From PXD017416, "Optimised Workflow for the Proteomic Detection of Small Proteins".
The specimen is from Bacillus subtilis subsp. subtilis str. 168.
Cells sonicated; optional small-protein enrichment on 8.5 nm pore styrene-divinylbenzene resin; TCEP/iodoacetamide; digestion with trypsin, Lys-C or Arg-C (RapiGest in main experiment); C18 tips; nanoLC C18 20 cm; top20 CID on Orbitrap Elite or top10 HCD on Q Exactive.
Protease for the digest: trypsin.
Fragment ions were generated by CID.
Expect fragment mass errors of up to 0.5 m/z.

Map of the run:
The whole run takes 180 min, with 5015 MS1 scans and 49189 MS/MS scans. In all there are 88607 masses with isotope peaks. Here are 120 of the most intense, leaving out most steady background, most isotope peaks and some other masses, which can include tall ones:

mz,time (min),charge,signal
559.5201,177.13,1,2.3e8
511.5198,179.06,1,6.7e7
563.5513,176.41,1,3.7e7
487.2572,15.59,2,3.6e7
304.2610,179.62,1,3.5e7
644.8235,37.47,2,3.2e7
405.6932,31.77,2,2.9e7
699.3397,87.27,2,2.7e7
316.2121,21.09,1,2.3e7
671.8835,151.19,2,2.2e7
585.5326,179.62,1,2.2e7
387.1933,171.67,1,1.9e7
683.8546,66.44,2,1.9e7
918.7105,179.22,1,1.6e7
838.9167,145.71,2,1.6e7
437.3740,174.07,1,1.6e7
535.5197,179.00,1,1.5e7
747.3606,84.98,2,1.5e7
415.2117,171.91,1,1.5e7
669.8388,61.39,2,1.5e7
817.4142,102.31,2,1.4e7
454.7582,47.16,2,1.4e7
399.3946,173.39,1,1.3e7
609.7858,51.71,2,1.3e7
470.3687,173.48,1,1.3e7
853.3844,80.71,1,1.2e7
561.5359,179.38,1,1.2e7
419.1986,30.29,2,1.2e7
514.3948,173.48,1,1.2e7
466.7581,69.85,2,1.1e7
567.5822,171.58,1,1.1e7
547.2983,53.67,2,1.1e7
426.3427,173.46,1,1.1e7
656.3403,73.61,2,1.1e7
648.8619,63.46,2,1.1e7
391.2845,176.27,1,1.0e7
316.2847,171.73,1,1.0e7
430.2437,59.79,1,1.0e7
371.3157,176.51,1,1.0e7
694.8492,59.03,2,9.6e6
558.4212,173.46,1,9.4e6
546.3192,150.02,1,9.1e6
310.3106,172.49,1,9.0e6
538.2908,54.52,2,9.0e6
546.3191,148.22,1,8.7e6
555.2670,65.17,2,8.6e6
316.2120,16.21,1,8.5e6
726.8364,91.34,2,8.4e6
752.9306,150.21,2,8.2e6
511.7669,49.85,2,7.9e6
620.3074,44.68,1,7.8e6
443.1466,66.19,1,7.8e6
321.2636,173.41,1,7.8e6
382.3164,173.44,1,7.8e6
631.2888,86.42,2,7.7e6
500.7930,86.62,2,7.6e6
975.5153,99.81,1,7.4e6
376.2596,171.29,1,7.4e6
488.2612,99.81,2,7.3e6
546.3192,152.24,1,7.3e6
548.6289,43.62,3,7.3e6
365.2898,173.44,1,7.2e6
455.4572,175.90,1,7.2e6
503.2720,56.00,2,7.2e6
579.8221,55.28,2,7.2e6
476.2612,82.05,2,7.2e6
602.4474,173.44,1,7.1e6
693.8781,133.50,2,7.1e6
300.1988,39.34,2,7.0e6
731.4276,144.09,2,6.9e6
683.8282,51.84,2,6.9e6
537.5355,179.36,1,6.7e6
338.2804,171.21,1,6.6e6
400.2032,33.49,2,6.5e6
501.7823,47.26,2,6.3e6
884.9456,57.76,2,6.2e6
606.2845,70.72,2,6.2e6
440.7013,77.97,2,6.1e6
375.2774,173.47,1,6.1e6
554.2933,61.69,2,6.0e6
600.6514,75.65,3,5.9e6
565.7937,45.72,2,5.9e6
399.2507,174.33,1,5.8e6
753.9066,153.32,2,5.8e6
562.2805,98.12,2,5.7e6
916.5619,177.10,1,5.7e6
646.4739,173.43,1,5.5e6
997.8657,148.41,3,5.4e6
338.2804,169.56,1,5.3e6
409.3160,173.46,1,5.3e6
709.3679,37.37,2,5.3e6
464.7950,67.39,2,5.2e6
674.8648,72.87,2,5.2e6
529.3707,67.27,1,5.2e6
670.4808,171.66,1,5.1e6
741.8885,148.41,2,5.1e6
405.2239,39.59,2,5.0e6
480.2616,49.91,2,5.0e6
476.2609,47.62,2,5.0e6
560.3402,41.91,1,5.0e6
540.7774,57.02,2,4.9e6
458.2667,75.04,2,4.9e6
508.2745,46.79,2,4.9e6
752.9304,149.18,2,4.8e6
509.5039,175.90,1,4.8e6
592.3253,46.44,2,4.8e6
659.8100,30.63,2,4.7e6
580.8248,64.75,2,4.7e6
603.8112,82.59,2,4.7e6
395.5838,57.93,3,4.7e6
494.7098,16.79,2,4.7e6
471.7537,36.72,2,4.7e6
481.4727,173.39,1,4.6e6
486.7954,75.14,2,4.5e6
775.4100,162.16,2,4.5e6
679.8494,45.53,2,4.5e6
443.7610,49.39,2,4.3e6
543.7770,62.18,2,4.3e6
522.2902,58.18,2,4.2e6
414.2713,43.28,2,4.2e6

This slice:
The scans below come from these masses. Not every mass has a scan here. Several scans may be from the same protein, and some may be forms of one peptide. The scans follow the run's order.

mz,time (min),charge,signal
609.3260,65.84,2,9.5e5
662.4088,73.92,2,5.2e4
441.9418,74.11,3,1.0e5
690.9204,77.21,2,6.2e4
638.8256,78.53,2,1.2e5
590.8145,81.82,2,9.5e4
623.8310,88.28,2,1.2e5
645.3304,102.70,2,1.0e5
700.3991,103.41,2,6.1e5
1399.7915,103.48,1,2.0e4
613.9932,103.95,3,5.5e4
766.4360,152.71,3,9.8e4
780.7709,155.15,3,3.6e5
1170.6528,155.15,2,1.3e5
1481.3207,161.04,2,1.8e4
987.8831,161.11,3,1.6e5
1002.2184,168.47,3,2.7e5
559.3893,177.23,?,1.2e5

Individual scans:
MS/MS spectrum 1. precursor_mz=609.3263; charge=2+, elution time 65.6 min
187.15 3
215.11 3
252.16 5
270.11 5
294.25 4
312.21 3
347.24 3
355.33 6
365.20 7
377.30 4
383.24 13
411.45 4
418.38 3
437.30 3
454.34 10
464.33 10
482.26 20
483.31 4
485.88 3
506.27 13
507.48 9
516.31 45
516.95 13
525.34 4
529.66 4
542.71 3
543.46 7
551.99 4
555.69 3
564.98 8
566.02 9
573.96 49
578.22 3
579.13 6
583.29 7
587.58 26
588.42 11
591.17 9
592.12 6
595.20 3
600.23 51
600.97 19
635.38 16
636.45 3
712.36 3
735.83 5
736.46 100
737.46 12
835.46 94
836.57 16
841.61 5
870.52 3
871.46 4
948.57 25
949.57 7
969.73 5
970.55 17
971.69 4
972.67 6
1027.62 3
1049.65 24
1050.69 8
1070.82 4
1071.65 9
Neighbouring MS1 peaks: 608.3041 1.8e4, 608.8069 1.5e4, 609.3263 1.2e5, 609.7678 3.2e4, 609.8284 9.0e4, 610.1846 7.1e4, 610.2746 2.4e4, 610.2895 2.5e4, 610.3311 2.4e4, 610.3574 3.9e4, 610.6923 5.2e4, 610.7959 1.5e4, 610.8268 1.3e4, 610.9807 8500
Best hit: APTLVTEEMVK
Chance of being right: 99%
Source protein: Alanine dehydrogenase (ald, Q08352)
Explained peaks:
187.15 3 none
215.11 3 none
252.16 5 b3-H2O+
270.11 5 b3+
294.25 4 none
312.21 3 none
347.24 3 none
355.33 6 a4+
365.20 7 b4-H2O+
377.30 4 y3+
383.24 13 b4+
411.45 4 none
418.38 3 y7++
437.30 3 none
454.34 10 a5+
464.33 10 b5-H2O+
482.26 20 b5+
483.31 4 b5+ isotope
485.88 3 none
506.27 13 y4+
507.48 9 none
516.31 45 y9-H2O++
516.95 13 none
525.34 4 y9++
529.66 4 none
542.71 3 none
543.46 7 none
551.99 4 none
555.69 3 none
564.98 8 y10-H2O++
566.02 9 none
573.96 49 y10++
578.22 3 none
579.13 6 none
583.29 7 b6+
587.58 26 none
588.42 11 none
591.17 9 none
592.12 6 none
595.20 3 none
600.23 51 p-H2O++
600.97 19 none
635.38 16 y5+
636.45 3 y5+ isotope
712.36 3 b7+
735.83 5 none
736.46 100 y6+
737.46 12 y6+ isotope
835.46 94 y7+
836.57 16 y7+ isotope
841.61 5 b8+
870.52 3 none
871.46 4 none
948.57 25 y8+
949.57 7 y8+ isotope
969.73 5 none
970.55 17 none
971.69 4 none
972.67 6 b9+
1027.62 3 none
1049.65 24 y9+
1050.69 8 y9+ isotope
1070.82 4 none
1071.65 9 b10+

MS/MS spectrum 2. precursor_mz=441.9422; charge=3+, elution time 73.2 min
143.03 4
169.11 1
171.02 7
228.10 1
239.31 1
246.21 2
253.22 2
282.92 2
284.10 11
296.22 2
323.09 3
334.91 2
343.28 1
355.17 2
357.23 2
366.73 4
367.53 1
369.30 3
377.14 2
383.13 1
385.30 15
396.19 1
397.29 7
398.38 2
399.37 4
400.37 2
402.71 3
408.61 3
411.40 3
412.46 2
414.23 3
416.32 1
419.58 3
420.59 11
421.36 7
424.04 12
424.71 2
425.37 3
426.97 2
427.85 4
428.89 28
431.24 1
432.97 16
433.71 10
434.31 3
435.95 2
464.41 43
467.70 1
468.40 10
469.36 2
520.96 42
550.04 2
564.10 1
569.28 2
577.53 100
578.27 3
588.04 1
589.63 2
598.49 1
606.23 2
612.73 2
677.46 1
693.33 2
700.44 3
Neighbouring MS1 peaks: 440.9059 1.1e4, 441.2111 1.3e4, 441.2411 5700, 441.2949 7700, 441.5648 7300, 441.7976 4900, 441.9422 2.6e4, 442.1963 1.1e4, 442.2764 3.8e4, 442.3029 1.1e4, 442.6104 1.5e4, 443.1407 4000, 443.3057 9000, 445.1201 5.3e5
Best hit: GILLAGVPGVSRGK
Chance of being right: 99%
Source protein: Alanine dehydrogenase (ald, Q08352)
Explained peaks:
143.03 4 none
169.11 1 none
171.02 7 b2+
228.10 1 none
239.31 1 none
246.21 2 none
253.22 2 none
282.92 2 none
284.10 11 b3+
296.22 2 none
323.09 3 none
334.91 2 none
343.28 1 none
355.17 2 none
357.23 2 none
366.73 4 none
367.53 1 none
369.30 3 none
377.14 2 none
383.13 1 none
385.30 15 y12+++
396.19 1 none
397.29 7 b4+
398.38 2 b4+ isotope
399.37 4 none
400.37 2 none
402.71 3 none
408.61 3 none
411.40 3 none
412.46 2 none
414.23 3 none
416.32 1 none
419.58 3 none
420.59 11 none
421.36 7 none
424.04 12 none
424.71 2 none
425.37 3 none
426.97 2 none
427.85 4 none
428.89 28 y9++
431.24 1 none
432.97 16 none
433.71 10 none
434.31 3 none
435.95 2 none
464.41 43 y10++
467.70 1 none
468.40 10 b5+
469.36 2 b5+ isotope
520.96 42 y11++
550.04 2 none
564.10 1 none
569.28 2 none
577.53 100 y12++
578.27 3 none
588.04 1 none
589.63 2 none
598.49 1 none
606.23 2 none
612.73 2 none
677.46 1 none
693.33 2 none
700.44 3 y7+

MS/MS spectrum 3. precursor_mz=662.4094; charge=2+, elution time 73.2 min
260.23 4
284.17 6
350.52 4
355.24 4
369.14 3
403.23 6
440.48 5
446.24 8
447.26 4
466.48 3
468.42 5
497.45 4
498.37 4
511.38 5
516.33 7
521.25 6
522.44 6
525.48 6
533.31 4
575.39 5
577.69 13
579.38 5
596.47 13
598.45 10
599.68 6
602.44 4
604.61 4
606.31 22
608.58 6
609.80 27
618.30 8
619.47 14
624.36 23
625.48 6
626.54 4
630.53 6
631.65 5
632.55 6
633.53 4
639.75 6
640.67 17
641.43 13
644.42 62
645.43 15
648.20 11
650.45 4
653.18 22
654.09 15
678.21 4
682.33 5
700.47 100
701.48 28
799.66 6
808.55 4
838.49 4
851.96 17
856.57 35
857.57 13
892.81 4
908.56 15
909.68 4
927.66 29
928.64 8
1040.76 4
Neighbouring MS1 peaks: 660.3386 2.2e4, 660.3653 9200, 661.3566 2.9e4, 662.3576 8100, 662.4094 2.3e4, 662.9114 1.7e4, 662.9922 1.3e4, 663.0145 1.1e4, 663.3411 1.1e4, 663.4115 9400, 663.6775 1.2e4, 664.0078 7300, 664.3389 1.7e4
Same neutral mass as scan 2, at another charge and at about the same time. Recurring here: that scan's b3+, b5+, y7+ and y12++.
Best hit: GILLAGVPGVSRGK
Chance of being right: 99%
Source protein: Alanine dehydrogenase (ald, Q08352)
Explained peaks:
260.23 4 none
284.17 6 b3+
350.52 4 none
355.24 4 none
369.14 3 none
403.23 6 none
440.48 5 a5+
446.24 8 none
447.26 4 none
466.48 3 none
468.42 5 b5+
497.45 4 a6+
498.37 4 none
511.38 5 none
516.33 7 none
521.25 6 none
522.44 6 none
525.48 6 b6+
533.31 4 none
575.39 5 none
577.69 13 y12++
579.38 5 none
596.47 13 a7+
598.45 10 none
599.68 6 none
602.44 4 none
604.61 4 none
606.31 22 b7-H2O+
608.58 6 none
609.80 27 none
618.30 8 none
619.47 14 none
624.36 23 b7+
625.48 6 b7+ isotope
626.54 4 none
630.53 6 none
631.65 5 none
632.55 6 none
633.53 4 none
639.75 6 none
640.67 17 none
641.43 13 none
644.42 62 none
645.43 15 none
648.20 11 none
650.45 4 none
653.18 22 none
654.09 15 none
678.21 4 none
682.33 5 none
700.47 100 y7+
701.48 28 y7+ isotope
799.66 6 y8+
808.55 4 none
838.49 4 y9-H2O+
851.96 17 none
856.57 35 y9+
857.57 13 y9+ isotope
892.81 4 none
908.56 15 none
909.68 4 none
927.66 29 y10+
928.64 8 y10+ isotope
1040.76 4 y11+

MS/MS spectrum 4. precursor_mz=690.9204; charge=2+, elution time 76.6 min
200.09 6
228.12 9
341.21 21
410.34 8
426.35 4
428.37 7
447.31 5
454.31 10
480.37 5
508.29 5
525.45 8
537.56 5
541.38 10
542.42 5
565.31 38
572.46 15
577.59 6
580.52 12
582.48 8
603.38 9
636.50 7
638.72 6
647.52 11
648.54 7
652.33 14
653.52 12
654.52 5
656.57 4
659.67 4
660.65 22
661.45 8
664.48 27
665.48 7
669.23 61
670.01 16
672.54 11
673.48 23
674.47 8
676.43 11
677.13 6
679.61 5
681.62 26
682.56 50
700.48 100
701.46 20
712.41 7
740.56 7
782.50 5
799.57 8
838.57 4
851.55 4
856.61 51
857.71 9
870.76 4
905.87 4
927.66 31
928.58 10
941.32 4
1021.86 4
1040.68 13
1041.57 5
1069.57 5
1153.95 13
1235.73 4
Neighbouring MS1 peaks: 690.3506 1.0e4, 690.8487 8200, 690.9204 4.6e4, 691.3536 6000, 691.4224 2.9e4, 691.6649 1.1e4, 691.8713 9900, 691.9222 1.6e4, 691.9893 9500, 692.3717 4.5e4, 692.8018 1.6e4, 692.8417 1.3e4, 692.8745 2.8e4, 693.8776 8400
Against scan 2, this peptide measures about 57.02 Da heavier. Shared peaks include that scan's y7+ and y12++. Shifted by that mass: scan 2's b2+ to 228.12, b3+ to 341.21, b4+ to 454.31, b5+ to 525.45.
Best hit: (cam)-GILLAGVPGVSRGK
Chance of being right: 60%
Source protein: Alanine dehydrogenase (ald, Q08352), if the peptide is right
Explained peaks:
200.09 6 a2+
228.12 9 b2+
341.21 21 b3+
410.34 8 none
426.35 4 a4+
428.37 7 none
447.31 5 y4+
454.31 10 b4+
480.37 5 none
508.29 5 none
525.45 8 b5+
537.56 5 none
541.38 10 none
542.42 5 none
565.31 38 none
572.46 15 none
577.59 6 y12++
580.52 12 none
582.48 8 b6+
603.38 9 y6+
636.50 7 none
638.72 6 none
647.52 11 none
648.54 7 none
652.33 14 none
653.52 12 none
654.52 5 none
656.57 4 none
659.67 4 none
660.65 22 none
661.45 8 none
664.48 27 none
665.48 7 none
669.23 61 none
670.01 16 none
672.54 11 none
673.48 23 none
674.47 8 none
676.43 11 none
677.13 6 none
679.61 5 none
681.62 26 b7+
682.56 50 none
700.48 100 y7+
701.46 20 y7+ isotope
712.41 7 none
740.56 7 none
782.50 5 y8-NH3+
799.57 8 y8+
838.57 4 y9-H2O+
851.55 4 none
856.61 51 y9+
857.71 9 y9+ isotope
870.76 4 none
905.87 4 none
927.66 31 y10+
928.58 10 y10+ isotope
941.32 4 none
1021.86 4 b11+
1040.68 13 y11+
1041.57 5 y11+ isotope
1069.57 5 none
1153.95 13 y12+
1235.73 4 none

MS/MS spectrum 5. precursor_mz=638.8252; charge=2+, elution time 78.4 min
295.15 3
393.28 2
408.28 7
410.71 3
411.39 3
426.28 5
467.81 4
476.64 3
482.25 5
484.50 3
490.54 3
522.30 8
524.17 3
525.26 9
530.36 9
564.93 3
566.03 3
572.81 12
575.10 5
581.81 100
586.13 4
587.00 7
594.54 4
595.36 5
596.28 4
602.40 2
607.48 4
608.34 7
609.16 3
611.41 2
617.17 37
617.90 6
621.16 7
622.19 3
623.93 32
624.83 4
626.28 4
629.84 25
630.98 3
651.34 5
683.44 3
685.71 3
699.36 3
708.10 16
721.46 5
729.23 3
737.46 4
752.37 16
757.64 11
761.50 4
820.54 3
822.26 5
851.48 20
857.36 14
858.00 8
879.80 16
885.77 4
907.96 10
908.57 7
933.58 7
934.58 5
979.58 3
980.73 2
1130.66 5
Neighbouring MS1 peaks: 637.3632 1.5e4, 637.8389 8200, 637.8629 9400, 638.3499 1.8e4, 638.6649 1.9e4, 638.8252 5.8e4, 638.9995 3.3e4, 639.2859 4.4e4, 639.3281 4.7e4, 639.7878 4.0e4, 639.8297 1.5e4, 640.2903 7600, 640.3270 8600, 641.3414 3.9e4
Best hit: (carb)-APTLVTEEM(ox)VK
Chance of being right: 90%
Source protein: Alanine dehydrogenase (ald, Q08352)
Explained peaks:
295.15 3 b3-H2O+
393.28 2 y3+
408.28 7 b4-H2O+
410.71 3 none
411.39 3 none
426.28 5 b4+
467.81 4 none
476.64 3 none
482.25 5 none
484.50 3 none
490.54 3 none
522.30 8 y4+
524.17 3 none
525.26 9 b5+
530.36 9 none
564.93 3 none
566.03 3 none
572.81 12 y10-H2O++
575.10 5 none
581.81 100 y10++
586.13 4 none
587.00 7 none
594.54 4 none
595.36 5 none
596.28 4 none
602.40 2 none
607.48 4 none
608.34 7 b6-H2O+
609.16 3 b6-H2O+ isotope
611.41 2 none
617.17 37 none
617.90 6 none
621.16 7 none
622.19 3 none
623.93 32 none
624.83 4 none
626.28 4 none
629.84 25 p-H2O++
630.98 3 none
651.34 5 y5+
683.44 3 none
685.71 3 none
699.36 3 none
708.10 16 none
721.46 5 none
729.23 3 none
737.46 4 b7-H2O+
752.37 16 y6+
757.64 11 none
761.50 4 none
820.54 3 none
822.26 5 none
851.48 20 y7+
857.36 14 none
858.00 8 none
879.80 16 none
885.77 4 none
907.96 10 none
908.57 7 none
933.58 7 none
934.58 5 none
979.58 3 none
980.73 2 none
1130.66 5 b10+

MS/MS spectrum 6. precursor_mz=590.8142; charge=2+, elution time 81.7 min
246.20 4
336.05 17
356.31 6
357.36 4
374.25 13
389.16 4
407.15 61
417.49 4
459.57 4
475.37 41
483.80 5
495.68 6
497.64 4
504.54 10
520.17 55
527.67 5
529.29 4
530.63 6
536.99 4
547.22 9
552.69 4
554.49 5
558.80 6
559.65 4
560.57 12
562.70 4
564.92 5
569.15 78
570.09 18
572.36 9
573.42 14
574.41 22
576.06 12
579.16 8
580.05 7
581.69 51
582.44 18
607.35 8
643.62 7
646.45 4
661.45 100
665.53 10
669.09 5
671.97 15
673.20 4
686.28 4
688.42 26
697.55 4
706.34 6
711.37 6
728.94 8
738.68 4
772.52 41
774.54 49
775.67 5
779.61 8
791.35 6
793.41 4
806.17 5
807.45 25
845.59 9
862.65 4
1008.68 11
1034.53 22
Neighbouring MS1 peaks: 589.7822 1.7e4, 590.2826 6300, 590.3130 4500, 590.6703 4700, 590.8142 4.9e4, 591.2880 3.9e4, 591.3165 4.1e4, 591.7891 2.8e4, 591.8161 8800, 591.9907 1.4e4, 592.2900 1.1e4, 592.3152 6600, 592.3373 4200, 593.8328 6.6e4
Best hit: (carb)-EYAISVTQVK
Chance of being right: 90%
Source protein: Chemotaxis protein CheW (cheW, P39802)
Explained peaks:
246.20 4 y2+
336.05 17 b2+
356.31 6 y3-H2O+
357.36 4 none
374.25 13 y3+
389.16 4 b3-H2O+
407.15 61 b3+
417.49 4 none
459.57 4 none
475.37 41 y4+
483.80 5 none
495.68 6 none
497.64 4 none
504.54 10 none
520.17 55 b4+
527.67 5 none
529.29 4 none
530.63 6 none
536.99 4 none
547.22 9 none
552.69 4 none
554.49 5 none
558.80 6 none
559.65 4 none
560.57 12 none
562.70 4 none
564.92 5 none
569.15 78 none
570.09 18 none
572.36 9 none
573.42 14 none
574.41 22 y5+
576.06 12 none
579.16 8 none
580.05 7 none
581.69 51 p-H2O++
582.44 18 none
607.35 8 b5+
643.62 7 none
646.45 4 none
661.45 100 y6+
665.53 10 none
669.09 5 none
671.97 15 none
673.20 4 none
686.28 4 none
688.42 26 b6-H2O+
697.55 4 none
706.34 6 b6+
711.37 6 none
728.94 8 none
738.68 4 none
772.52 41 none
774.54 49 y7+
775.67 5 y7+ isotope
779.61 8 none
791.35 6 none
793.41 4 none
806.17 5 none
807.45 25 b7+
845.59 9 y8+
862.65 4 none
1008.68 11 y9+
1034.53 22 b9+

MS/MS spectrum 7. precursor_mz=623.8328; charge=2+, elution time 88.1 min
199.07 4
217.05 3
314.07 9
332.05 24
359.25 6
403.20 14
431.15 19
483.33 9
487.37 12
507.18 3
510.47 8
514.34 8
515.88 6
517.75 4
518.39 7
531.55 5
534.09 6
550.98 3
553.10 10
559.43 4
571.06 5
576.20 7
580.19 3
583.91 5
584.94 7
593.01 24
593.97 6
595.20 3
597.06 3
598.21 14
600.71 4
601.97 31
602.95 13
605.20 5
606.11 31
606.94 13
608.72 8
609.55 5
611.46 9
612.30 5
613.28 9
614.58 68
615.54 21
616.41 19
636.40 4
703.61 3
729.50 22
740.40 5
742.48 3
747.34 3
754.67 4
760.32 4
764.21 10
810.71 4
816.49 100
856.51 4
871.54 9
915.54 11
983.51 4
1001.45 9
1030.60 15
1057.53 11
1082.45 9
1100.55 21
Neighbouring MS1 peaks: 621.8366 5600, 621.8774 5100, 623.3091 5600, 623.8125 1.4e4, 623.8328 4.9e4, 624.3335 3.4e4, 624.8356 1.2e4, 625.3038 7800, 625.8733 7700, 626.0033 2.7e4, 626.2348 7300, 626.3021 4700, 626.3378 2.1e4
Best hit: DTDVSIEQIVK
Chance of being right: 99%
Source protein: Chemotaxis protein CheW (cheW, P39802)
Explained peaks:
199.07 4 b2-H2O+
217.05 3 b2+
314.07 9 b3-H2O+
332.05 24 b3+
359.25 6 y3+
403.20 14 a4+
431.15 19 b4+
483.33 9 none
487.37 12 y4+
507.18 3 none
510.47 8 none
514.34 8 none
515.88 6 y9++
517.75 4 none
518.39 7 none
531.55 5 none
534.09 6 none
550.98 3 none
553.10 10 none
559.43 4 none
571.06 5 none
576.20 7 none
580.19 3 none
583.91 5 none
584.94 7 none
593.01 24 none
593.97 6 none
595.20 3 none
597.06 3 none
598.21 14 none
600.71 4 none
601.97 31 none
602.95 13 none
605.20 5 none
606.11 31 none
606.94 13 none
608.72 8 none
609.55 5 none
611.46 9 none
612.30 5 none
613.28 9 b6-H2O+
614.58 68 p-H2O++
615.54 21 none
616.41 19 y5+
636.40 4 none
703.61 3 none
729.50 22 y6+
740.40 5 none
742.48 3 b7-H2O+
747.34 3 none
754.67 4 none
760.32 4 b7+
764.21 10 none
810.71 4 none
816.49 100 y7+
856.51 4 none
871.54 9 none
915.54 11 y8+
983.51 4 b9-H2O+
1001.45 9 b9+
1030.60 15 y9+
1057.53 11 none
1082.45 9 b10-H2O+
1100.55 21 b10+

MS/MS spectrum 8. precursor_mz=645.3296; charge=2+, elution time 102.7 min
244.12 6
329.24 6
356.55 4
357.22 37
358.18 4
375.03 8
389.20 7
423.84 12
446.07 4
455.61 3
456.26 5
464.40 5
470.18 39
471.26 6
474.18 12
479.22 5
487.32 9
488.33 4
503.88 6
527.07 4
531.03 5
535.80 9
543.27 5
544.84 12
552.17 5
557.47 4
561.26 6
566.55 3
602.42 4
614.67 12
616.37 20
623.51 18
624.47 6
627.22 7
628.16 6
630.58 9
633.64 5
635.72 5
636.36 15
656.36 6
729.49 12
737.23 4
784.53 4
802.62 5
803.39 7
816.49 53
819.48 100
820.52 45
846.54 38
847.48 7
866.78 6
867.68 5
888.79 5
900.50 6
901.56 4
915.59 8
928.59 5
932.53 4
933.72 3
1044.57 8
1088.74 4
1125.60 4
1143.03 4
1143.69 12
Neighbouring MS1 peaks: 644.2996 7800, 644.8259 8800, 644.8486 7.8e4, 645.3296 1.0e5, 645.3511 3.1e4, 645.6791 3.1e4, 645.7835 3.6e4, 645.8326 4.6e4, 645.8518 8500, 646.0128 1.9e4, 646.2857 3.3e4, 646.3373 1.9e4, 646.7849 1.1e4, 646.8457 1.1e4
Against scan 7, the neutral mass is about 42.99 Da heavier. Recurring here: that scan's y4+, y5+, y6+, y7+ and y8+. Shifted by that mass: that scan's b4+ to 474.18, b7+ to 803.39, b9+ to 1044.57, b10+ to 1143.69.
Best hit: (carb)-DTDVSIEQIVK
Chance of being right: 55%
Source protein: Chemotaxis protein CheW (cheW, P39802), if the peptide is right
Explained peaks:
244.12 6 none
329.24 6 none
356.55 4 none
357.22 37 b3-H2O+
358.18 4 b3-H2O+ isotope
375.03 8 none
389.20 7 none
423.84 12 none
446.07 4 none
455.61 3 none
456.26 5 b4-H2O+
464.40 5 none
470.18 39 none
471.26 6 none
474.18 12 b4+
479.22 5 none
487.32 9 y4+
488.33 4 y4+ isotope
503.88 6 none
527.07 4 none
531.03 5 none
535.80 9 none
543.27 5 b5-H2O+
544.84 12 none
552.17 5 none
557.47 4 none
561.26 6 b5+
566.55 3 none
602.42 4 none
614.67 12 none
616.37 20 y5+
623.51 18 none
624.47 6 none
627.22 7 none
628.16 6 none
630.58 9 none
633.64 5 none
635.72 5 none
636.36 15 p-H2O++
656.36 6 b6-H2O+
729.49 12 y6+
737.23 4 none
784.53 4 none
802.62 5 none
803.39 7 b7+
816.49 53 y7+
819.48 100 none
820.52 45 none
846.54 38 none
847.48 7 none
866.78 6 none
867.68 5 none
888.79 5 none
900.50 6 none
901.56 4 none
915.59 8 y8+
928.59 5 none
932.53 4 none
933.72 3 none
1044.57 8 b9+
1088.74 4 none
1125.60 4 b10-H2O+
1143.03 4 none
1143.69 12 b10+

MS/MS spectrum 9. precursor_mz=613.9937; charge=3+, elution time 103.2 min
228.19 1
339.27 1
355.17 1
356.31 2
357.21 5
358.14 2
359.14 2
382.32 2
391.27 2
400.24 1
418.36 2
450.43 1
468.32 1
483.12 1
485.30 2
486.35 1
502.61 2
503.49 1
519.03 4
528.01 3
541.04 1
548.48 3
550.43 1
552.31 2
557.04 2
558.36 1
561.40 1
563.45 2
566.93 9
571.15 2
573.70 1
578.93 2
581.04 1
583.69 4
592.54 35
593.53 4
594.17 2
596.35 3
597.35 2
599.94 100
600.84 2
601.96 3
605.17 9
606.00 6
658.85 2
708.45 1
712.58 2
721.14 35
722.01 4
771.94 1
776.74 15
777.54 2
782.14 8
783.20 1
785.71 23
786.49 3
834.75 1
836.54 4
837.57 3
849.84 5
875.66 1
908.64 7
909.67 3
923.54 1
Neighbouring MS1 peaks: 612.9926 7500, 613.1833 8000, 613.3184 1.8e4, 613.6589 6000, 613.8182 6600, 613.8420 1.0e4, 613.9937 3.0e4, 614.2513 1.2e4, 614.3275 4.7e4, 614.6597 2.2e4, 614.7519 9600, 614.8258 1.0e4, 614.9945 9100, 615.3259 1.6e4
Best hit: (carb)-VKEPLPEEYVYFRK
Chance of being right: 80%
Lower-ranked matches: VK(carb)EPLPEEYVYFRK (5%)
Too few site-determining ions to place the modification firmly.
Source protein: Alanine dehydrogenase (ald, Q08352)
Explained peaks (first sequence):
228.19 1 none
339.27 1 none
355.17 1 none
356.31 2 none
357.21 5 none
358.14 2 none
359.14 2 none
382.32 2 none
391.27 2 none
400.24 1 none
418.36 2 none
450.43 1 none
468.32 1 none
483.12 1 none
485.30 2 none
486.35 1 none
502.61 2 none
503.49 1 none
519.03 4 none
528.01 3 none
541.04 1 none
548.48 3 none
550.43 1 none
552.31 2 none
557.04 2 none
558.36 1 none
561.40 1 none
563.45 2 none
566.93 9 y13+++
571.15 2 none
573.70 1 none
578.93 2 none
581.04 1 none
583.69 4 none
592.54 35 b5-H2O+
593.53 4 b5-H2O+ isotope
594.17 2 none
596.35 3 y4-NH3+
597.35 2 none
599.94 100 none
600.84 2 none
601.96 3 none
605.17 9 b10-H2O++
606.00 6 none
658.85 2 none
708.45 1 none
712.58 2 none
721.14 35 y11++
722.01 4 none
771.94 1 none
776.74 15 y12-H2O++ or y12-NH3++
777.54 2 none
782.14 8 none
783.20 1 none
785.71 23 y12++
786.49 3 none
834.75 1 none
836.54 4 b7+
837.57 3 none
849.84 5 none
875.66 1 none
908.64 7 none
909.67 3 none
923.54 1 none

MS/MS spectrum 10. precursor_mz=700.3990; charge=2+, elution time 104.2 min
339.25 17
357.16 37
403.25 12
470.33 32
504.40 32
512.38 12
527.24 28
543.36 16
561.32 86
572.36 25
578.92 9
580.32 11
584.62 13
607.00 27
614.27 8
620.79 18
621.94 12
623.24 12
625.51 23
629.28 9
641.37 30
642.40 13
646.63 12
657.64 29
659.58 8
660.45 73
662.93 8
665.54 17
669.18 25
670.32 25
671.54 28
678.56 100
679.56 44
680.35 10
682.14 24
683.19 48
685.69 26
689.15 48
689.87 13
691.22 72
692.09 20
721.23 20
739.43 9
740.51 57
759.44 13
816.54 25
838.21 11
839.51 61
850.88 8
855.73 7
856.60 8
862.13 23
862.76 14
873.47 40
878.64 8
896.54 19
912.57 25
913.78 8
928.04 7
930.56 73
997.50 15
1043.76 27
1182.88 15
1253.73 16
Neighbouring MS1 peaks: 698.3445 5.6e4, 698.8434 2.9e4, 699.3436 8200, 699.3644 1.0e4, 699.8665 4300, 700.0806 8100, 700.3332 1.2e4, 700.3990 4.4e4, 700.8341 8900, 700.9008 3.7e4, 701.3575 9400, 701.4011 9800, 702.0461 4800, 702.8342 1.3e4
Best hit: (carb)-VTIIGGGVVGTNAAK
Chance of being right: 90%
Source protein: Alanine dehydrogenase (ald, Q08352)
Explained peaks:
339.25 17 b3-H2O+
357.16 37 b3+
403.25 12 y4+
470.33 32 b4+
504.40 32 y5+
512.38 12 none
527.24 28 b5+
543.36 16 y6-H2O+
561.32 86 y6+
572.36 25 none
578.92 9 y13++
580.32 11 none
584.62 13 none
607.00 27 none
614.27 8 none
620.79 18 none
621.94 12 none
623.24 12 b7-H2O+
625.51 23 none
629.28 9 none
641.37 30 b7+
642.40 13 b7+ isotope
646.63 12 none
657.64 29 none
659.58 8 none
660.45 73 y7+
662.93 8 none
665.54 17 none
669.18 25 none
670.32 25 none
671.54 28 none
678.56 100 none
679.56 44 none
680.35 10 none
682.14 24 none
683.19 48 none
685.69 26 none
689.15 48 none
689.87 13 none
691.22 72 p-H2O++
692.09 20 none
721.23 20 none
739.43 9 none
740.51 57 b8+
759.44 13 y8+
816.54 25 y9+
838.21 11 none
839.51 61 b9+
850.88 8 none
855.73 7 y10-H2O+
856.60 8 none
862.13 23 none
862.76 14 none
873.47 40 y10+
878.64 8 b10-H2O+
896.54 19 b10+
912.57 25 y11-H2O+
913.78 8 none
928.04 7 none
930.56 73 y11+
997.50 15 b11+
1043.76 27 y12+
1182.88 15 b13+
1253.73 16 b14+

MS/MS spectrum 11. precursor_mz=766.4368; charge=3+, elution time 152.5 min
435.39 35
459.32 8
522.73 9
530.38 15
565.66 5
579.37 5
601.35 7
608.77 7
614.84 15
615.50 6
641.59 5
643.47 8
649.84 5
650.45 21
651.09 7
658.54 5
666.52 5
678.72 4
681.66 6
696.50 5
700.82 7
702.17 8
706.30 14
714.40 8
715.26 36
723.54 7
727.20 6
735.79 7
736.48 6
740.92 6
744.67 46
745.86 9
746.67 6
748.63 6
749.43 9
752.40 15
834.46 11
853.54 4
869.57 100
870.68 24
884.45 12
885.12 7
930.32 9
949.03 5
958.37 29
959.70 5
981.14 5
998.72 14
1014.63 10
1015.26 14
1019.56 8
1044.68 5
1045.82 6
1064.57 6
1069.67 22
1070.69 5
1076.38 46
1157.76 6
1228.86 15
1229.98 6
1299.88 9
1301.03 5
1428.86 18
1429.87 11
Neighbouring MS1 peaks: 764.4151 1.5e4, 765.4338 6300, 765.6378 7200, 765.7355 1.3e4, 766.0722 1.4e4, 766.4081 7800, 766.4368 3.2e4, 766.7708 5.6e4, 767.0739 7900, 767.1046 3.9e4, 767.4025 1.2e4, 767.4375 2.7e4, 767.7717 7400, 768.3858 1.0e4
Best hit: GLVLFTYLHLAAEPELAQALK
Chance of being right: 99%
Source protein: Alanine dehydrogenase (ald, Q08352)
Explained peaks:
435.39 35 y8++
459.32 8 y4+
522.73 9 b9++
530.38 15 y5+ or b5+
565.66 5 none
579.37 5 b10++
601.35 7 none
608.77 7 none
614.84 15 b11++
615.50 6 none
641.59 5 none
643.47 8 y6+
649.84 5 none
650.45 21 b12++
651.09 7 none
658.54 5 none
666.52 5 none
678.72 4 none
681.66 6 none
696.50 5 none
700.82 7 none
702.17 8 none
706.30 14 none
714.40 8 none
715.26 36 b13++
723.54 7 none
727.20 6 none
735.79 7 none
736.48 6 none
740.92 6 none
744.67 46 none
745.86 9 none
746.67 6 none
748.63 6 none
749.43 9 none
752.40 15 y14++
834.46 11 none
853.54 4 none
869.57 100 y8+
870.68 24 y8+ isotope
884.45 12 y16++ or b16++
885.12 7 none
930.32 9 none
949.03 5 none
958.37 29 y17++
959.70 5 none
981.14 5 none
998.72 14 y9+
1014.63 10 y18++
1015.26 14 none
1019.56 8 b19++
1044.68 5 b9+
1045.82 6 none
1064.57 6 none
1069.67 22 y10+
1070.69 5 y10+ isotope
1076.38 46 b20++
1157.76 6 b10+
1228.86 15 b11+
1229.98 6 b11+ isotope
1299.88 9 b12+
1301.03 5 b12+ isotope
1428.86 18 b13+
1429.87 11 b13+ isotope

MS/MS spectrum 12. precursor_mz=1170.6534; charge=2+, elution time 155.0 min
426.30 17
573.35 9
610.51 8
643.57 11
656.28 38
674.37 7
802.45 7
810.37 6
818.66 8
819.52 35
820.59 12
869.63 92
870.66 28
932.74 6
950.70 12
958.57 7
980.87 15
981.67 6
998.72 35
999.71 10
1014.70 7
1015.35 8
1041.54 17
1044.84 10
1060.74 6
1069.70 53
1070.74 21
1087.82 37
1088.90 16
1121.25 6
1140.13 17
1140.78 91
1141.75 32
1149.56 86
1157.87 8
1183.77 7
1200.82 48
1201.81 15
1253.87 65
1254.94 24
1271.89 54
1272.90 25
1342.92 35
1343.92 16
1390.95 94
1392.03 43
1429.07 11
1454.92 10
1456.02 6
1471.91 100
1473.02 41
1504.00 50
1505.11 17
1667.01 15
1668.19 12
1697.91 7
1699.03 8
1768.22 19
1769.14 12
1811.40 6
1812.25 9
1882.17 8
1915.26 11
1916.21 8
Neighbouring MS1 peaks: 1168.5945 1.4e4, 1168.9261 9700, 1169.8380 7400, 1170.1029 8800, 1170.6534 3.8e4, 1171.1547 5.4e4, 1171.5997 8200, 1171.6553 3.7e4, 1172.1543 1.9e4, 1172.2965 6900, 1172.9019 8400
Compared with scan 11, the neutral mass is about 43.00 Da heavier. Shared peaks include that scan's y6+, y8+, y9+, y10+ and y18++. Moved by the same mass: scan 11's b9+ to 1087.82, b10+ to 1200.82, b11+ to 1271.89, b12+ to 1342.92, b13+ to 1471.91.
Best hit: (carb)-GLVLFTYLHLAAEPELAQALK
Chance of being right: 65%
Source protein: Alanine dehydrogenase (ald, Q08352), if the peptide is right
Explained peaks:
426.30 17 b4+
573.35 9 b5+
610.51 8 none
643.57 11 y6+
656.28 38 none
674.37 7 none
802.45 7 none
810.37 6 none
818.66 8 none
819.52 35 b7-H2O+
820.59 12 b7-H2O+ isotope
869.63 92 y8+
870.66 28 y8+ isotope
932.74 6 b8-H2O+
950.70 12 b8+
958.57 7 none
980.87 15 none
981.67 6 none
998.72 35 y9+
999.71 10 y9+ isotope
1014.70 7 y18++
1015.35 8 none
1041.54 17 none
1044.84 10 none
1060.74 6 none
1069.70 53 y10+
1070.74 21 y10+ isotope
1087.82 37 b9+
1088.90 16 b9+ isotope
1121.25 6 none
1140.13 17 none
1140.78 91 y11+
1141.75 32 y11+ isotope
1149.56 86 none
1157.87 8 none
1183.77 7 b10-NH3+
1200.82 48 b10+
1201.81 15 b10+ isotope
1253.87 65 y12+
1254.94 24 y12+ isotope
1271.89 54 b11+
1272.90 25 b11+ isotope
1342.92 35 b12+
1343.92 16 b12+ isotope
1390.95 94 y13+
1392.03 43 y13+ isotope
1429.07 11 none
1454.92 10 b13-NH3+
1456.02 6 b13-NH3+ isotope
1471.91 100 b13+
1473.02 41 b13+ isotope
1504.00 50 y14+
1505.11 17 y14+ isotope
1667.01 15 y15+
1668.19 12 y15+ isotope
1697.91 7 b15+
1699.03 8 b15+ isotope
1768.22 19 y16+
1769.14 12 y16+ isotope
1811.40 6 none
1812.25 9 none
1882.17 8 b17+
1915.26 11 y17+
1916.21 8 y17+ isotope

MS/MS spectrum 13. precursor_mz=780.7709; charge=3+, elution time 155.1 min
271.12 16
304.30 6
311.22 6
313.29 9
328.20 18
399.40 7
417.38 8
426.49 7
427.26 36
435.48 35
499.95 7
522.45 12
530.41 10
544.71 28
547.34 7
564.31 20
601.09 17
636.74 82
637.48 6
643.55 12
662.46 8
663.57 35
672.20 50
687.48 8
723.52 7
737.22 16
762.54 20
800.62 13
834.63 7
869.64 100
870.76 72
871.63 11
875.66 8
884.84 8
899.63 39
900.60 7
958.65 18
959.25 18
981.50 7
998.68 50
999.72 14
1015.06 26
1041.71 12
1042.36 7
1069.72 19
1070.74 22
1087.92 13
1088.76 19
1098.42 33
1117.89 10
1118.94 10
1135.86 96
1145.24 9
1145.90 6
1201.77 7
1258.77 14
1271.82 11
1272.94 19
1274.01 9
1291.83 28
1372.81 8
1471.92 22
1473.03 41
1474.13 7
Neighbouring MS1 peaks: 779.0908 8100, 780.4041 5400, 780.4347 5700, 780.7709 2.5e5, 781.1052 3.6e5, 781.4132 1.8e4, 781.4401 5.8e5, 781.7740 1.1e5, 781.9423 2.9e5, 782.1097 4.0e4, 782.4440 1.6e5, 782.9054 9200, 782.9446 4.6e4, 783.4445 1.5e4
Compared with scan 11, this peptide measures about 43.00 Da heavier. Recurring here: that scan's y6+, y8+, y8++, y9+ and y10+. Shifted by that mass, divided by the ion's charge: scan 11's b9++ to 544.71, b10++ to 601.09, b11+ to 1271.82, b11++ to 636.74, b12++ to 672.20.
Best hit: (carb)-GLVLFTYLHLAAEPELAQALK
Chance of being right: 70%
Source protein: Alanine dehydrogenase (ald, Q08352), if the peptide is right
Explained peaks:
271.12 16 none
304.30 6 none
311.22 6 none
313.29 9 b3+
328.20 18 none
399.40 7 none
417.38 8 none
426.49 7 b4+
427.26 36 none
435.48 35 y8++
499.95 7 y9++
522.45 12 none
530.41 10 y5+
544.71 28 b9++
547.34 7 none
564.31 20 none
601.09 17 b10++
636.74 82 b11++
637.48 6 none
643.55 12 y6+
662.46 8 none
663.57 35 none
672.20 50 b12++
687.48 8 none
723.52 7 none
737.22 16 none
762.54 20 none
800.62 13 none
834.63 7 none
869.64 100 y8+
870.76 72 y8+ isotope
871.63 11 none
875.66 8 y16-H2O++
884.84 8 y16++
899.63 39 none
900.60 7 none
958.65 18 none
959.25 18 none
981.50 7 y9-NH3+
998.68 50 y9+
999.72 14 y9+ isotope
1015.06 26 none
1041.71 12 none
1042.36 7 none
1069.72 19 y10+
1070.74 22 none
1087.92 13 none
1088.76 19 b20-H2O++
1098.42 33 none
1117.89 10 none
1118.94 10 none
1135.86 96 none
1145.24 9 none
1145.90 6 none
1201.77 7 none
1258.77 14 none
1271.82 11 b11+
1272.94 19 none
1274.01 9 none
1291.83 28 none
1372.81 8 none
1471.92 22 b13+
1473.03 41 none
1474.13 7 none

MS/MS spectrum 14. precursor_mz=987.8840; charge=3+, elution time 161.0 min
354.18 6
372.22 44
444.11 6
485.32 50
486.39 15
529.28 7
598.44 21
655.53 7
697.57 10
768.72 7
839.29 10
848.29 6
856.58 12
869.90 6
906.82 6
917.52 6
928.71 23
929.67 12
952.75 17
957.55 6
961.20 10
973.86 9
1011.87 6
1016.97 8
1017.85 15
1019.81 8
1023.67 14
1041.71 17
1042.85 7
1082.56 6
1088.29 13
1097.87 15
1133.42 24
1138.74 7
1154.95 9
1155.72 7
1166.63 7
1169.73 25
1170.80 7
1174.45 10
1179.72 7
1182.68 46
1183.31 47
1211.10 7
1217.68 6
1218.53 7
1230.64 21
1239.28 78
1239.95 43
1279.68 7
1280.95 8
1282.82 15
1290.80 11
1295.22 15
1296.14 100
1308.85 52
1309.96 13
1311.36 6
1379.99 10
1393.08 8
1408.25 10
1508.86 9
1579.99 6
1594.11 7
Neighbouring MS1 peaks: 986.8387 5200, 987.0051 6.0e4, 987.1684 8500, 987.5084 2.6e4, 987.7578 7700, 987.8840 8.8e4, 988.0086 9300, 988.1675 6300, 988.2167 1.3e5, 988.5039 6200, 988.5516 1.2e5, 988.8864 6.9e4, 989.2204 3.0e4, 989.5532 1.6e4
Best hit: TLISNPVNIADAVAEADLLIC(cam)AVLIPGAK
Chance of being right: 99%
Source protein: Alanine dehydrogenase (ald, Q08352)
Explained peaks:
354.18 6 none
372.22 44 y4+
444.11 6 none
485.32 50 y5+
486.39 15 y5+ isotope
529.28 7 b5+
598.44 21 y6+
655.53 7 none
697.57 10 y7+
768.72 7 y8+
839.29 10 b17-H2O++ or b8+
848.29 6 b17++
856.58 12 none
869.90 6 none
906.82 6 none
917.52 6 none
928.71 23 y9+
929.67 12 y9+ isotope
952.75 17 b9+
957.55 6 none
961.20 10 b19++ or y19-H2O++
973.86 9 none
1011.87 6 none
1016.97 8 none
1017.85 15 b20++
1019.81 8 none
1023.67 14 b10+
1041.71 17 y10+
1042.85 7 y10+ isotope
1082.56 6 none
1088.29 13 none
1097.87 15 b21++
1133.42 24 b22++
1138.74 7 b11+
1154.95 9 y11+
1155.72 7 none
1166.63 7 none
1169.73 25 none
1170.80 7 none
1174.45 10 none
1179.72 7 none
1182.68 46 b23++
1183.31 47 none
1211.10 7 none
1217.68 6 none
1218.53 7 none
1230.64 21 none
1239.28 78 b24++
1239.95 43 none
1279.68 7 none
1280.95 8 none
1282.82 15 none
1290.80 11 b13-H2O+
1295.22 15 none
1296.14 100 b25++
1308.85 52 b13+
1309.96 13 b13+ isotope
1311.36 6 none
1379.99 10 b14+
1393.08 8 none
1408.25 10 b28++
1508.86 9 b15+
1579.99 6 b16+
1594.11 7 none

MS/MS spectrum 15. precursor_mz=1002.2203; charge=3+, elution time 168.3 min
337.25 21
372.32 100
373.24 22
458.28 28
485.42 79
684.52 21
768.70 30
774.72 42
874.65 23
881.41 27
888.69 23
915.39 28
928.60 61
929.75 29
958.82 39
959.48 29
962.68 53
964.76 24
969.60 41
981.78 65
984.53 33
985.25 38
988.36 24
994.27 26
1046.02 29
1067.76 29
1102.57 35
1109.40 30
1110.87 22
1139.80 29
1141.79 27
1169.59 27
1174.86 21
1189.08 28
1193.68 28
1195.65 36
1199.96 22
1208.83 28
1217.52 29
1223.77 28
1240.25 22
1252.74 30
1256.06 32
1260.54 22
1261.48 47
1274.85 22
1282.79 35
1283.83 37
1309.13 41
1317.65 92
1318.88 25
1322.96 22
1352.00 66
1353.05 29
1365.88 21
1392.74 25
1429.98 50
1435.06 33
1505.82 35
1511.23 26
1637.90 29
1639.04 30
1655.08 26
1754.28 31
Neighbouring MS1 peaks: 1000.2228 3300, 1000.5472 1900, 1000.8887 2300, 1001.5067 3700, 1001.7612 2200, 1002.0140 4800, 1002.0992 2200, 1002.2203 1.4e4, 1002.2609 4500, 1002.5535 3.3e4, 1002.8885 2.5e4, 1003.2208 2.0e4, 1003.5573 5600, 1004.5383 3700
Best hit: (carb)-TLISNPVNIADAVAEADLLIC(cam)AVLIPGAK
Chance of being right: 40%
Source protein: Alanine dehydrogenase (ald, Q08352), if the peptide is right
Explained peaks:
337.25 21 none
372.32 100 y4+
373.24 22 y4+ isotope
458.28 28 b4+
485.42 79 y5+
684.52 21 none
768.70 30 none
774.72 42 none
874.65 23 none
881.41 27 none
888.69 23 none
915.39 28 none
928.60 61 y9+
929.75 29 y9+ isotope
958.82 39 none
959.48 29 none
962.68 53 none
964.76 24 none
969.60 41 none
981.78 65 none
984.53 33 none
985.25 38 none
988.36 24 none
994.27 26 none
1046.02 29 none
1067.76 29 none
1102.57 35 none
1109.40 30 none
1110.87 22 none
1139.80 29 none
1141.79 27 none
1169.59 27 none
1174.86 21 none
1189.08 28 none
1193.68 28 none
1195.65 36 none
1199.96 22 none
1208.83 28 none
1217.52 29 y24++
1223.77 28 none
1240.25 22 none
1252.74 30 b12+
1256.06 32 none
1260.54 22 none
1261.48 47 none
1274.85 22 none
1282.79 35 none
1283.83 37 none
1309.13 41 none
1317.65 92 y26++ or b25++
1318.88 25 none
1322.96 22 none
1352.00 66 none
1353.05 29 none
1365.88 21 b26++ or y13-NH3+
1392.74 25 none
1429.98 50 b28++
1435.06 33 none
1505.82 35 none
1511.23 26 none
1637.90 29 none
1639.04 30 none
1655.08 26 none
1754.28 31 none

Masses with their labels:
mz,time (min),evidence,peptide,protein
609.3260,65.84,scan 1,APTLVTEEMVK,ald
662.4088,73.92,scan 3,GILLAGVPGVSRGK,ald
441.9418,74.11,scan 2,GILLAGVPGVSRGK,ald
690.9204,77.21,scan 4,(cam)-GILLAGVPGVSRGK (uncertain),"ald, if the peptide is right"
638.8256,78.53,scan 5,(carb)-APTLVTEEM(ox)VK,ald
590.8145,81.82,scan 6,(carb)-EYAISVTQVK,cheW
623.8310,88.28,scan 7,DTDVSIEQIVK,cheW
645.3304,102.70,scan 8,(carb)-DTDVSIEQIVK (uncertain),"cheW, if the peptide is right"
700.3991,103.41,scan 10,(carb)-VTIIGGGVVGTNAAK,ald
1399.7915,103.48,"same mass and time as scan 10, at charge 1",(carb)-VTIIGGGVVGTNAAK,ald
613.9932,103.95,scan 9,(carb)-VKEPLPEEYVYFRK (site uncertain),ald
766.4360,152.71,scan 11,GLVLFTYLHLAAEPELAQALK,ald
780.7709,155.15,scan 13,(carb)-GLVLFTYLHLAAEPELAQALK (uncertain),"ald, if the peptide is right"
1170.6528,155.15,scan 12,(carb)-GLVLFTYLHLAAEPELAQALK (uncertain),"ald, if the peptide is right"
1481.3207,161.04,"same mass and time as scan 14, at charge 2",TLISNPVNIADAVAEADLLIC(cam)AVLIPGAK,ald
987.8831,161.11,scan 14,TLISNPVNIADAVAEADLLIC(cam)AVLIPGAK,ald
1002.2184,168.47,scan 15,(carb)-TLISNPVNIADAVAEADLLIC(cam)AVLIPGAK (only a guess),"ald, if the peptide is right"
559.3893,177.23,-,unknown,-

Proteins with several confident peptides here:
- Scans 1, 2, 3, 5, 9, 10, 11 and 14: 6 peptides of Alanine dehydrogenase (ald, Q08352). These scans cover residues 73-107, 155-183 and 215-254 of its 378 residues. Scans 4, 12, 13 and 15 may belong here too.
- Scans 6 and 7: 2 peptides of Chemotaxis protein CheW (cheW, P39802). These scans cover residues 20-29 and 118-128 of its 156 residues. Scan 8 may belong here too.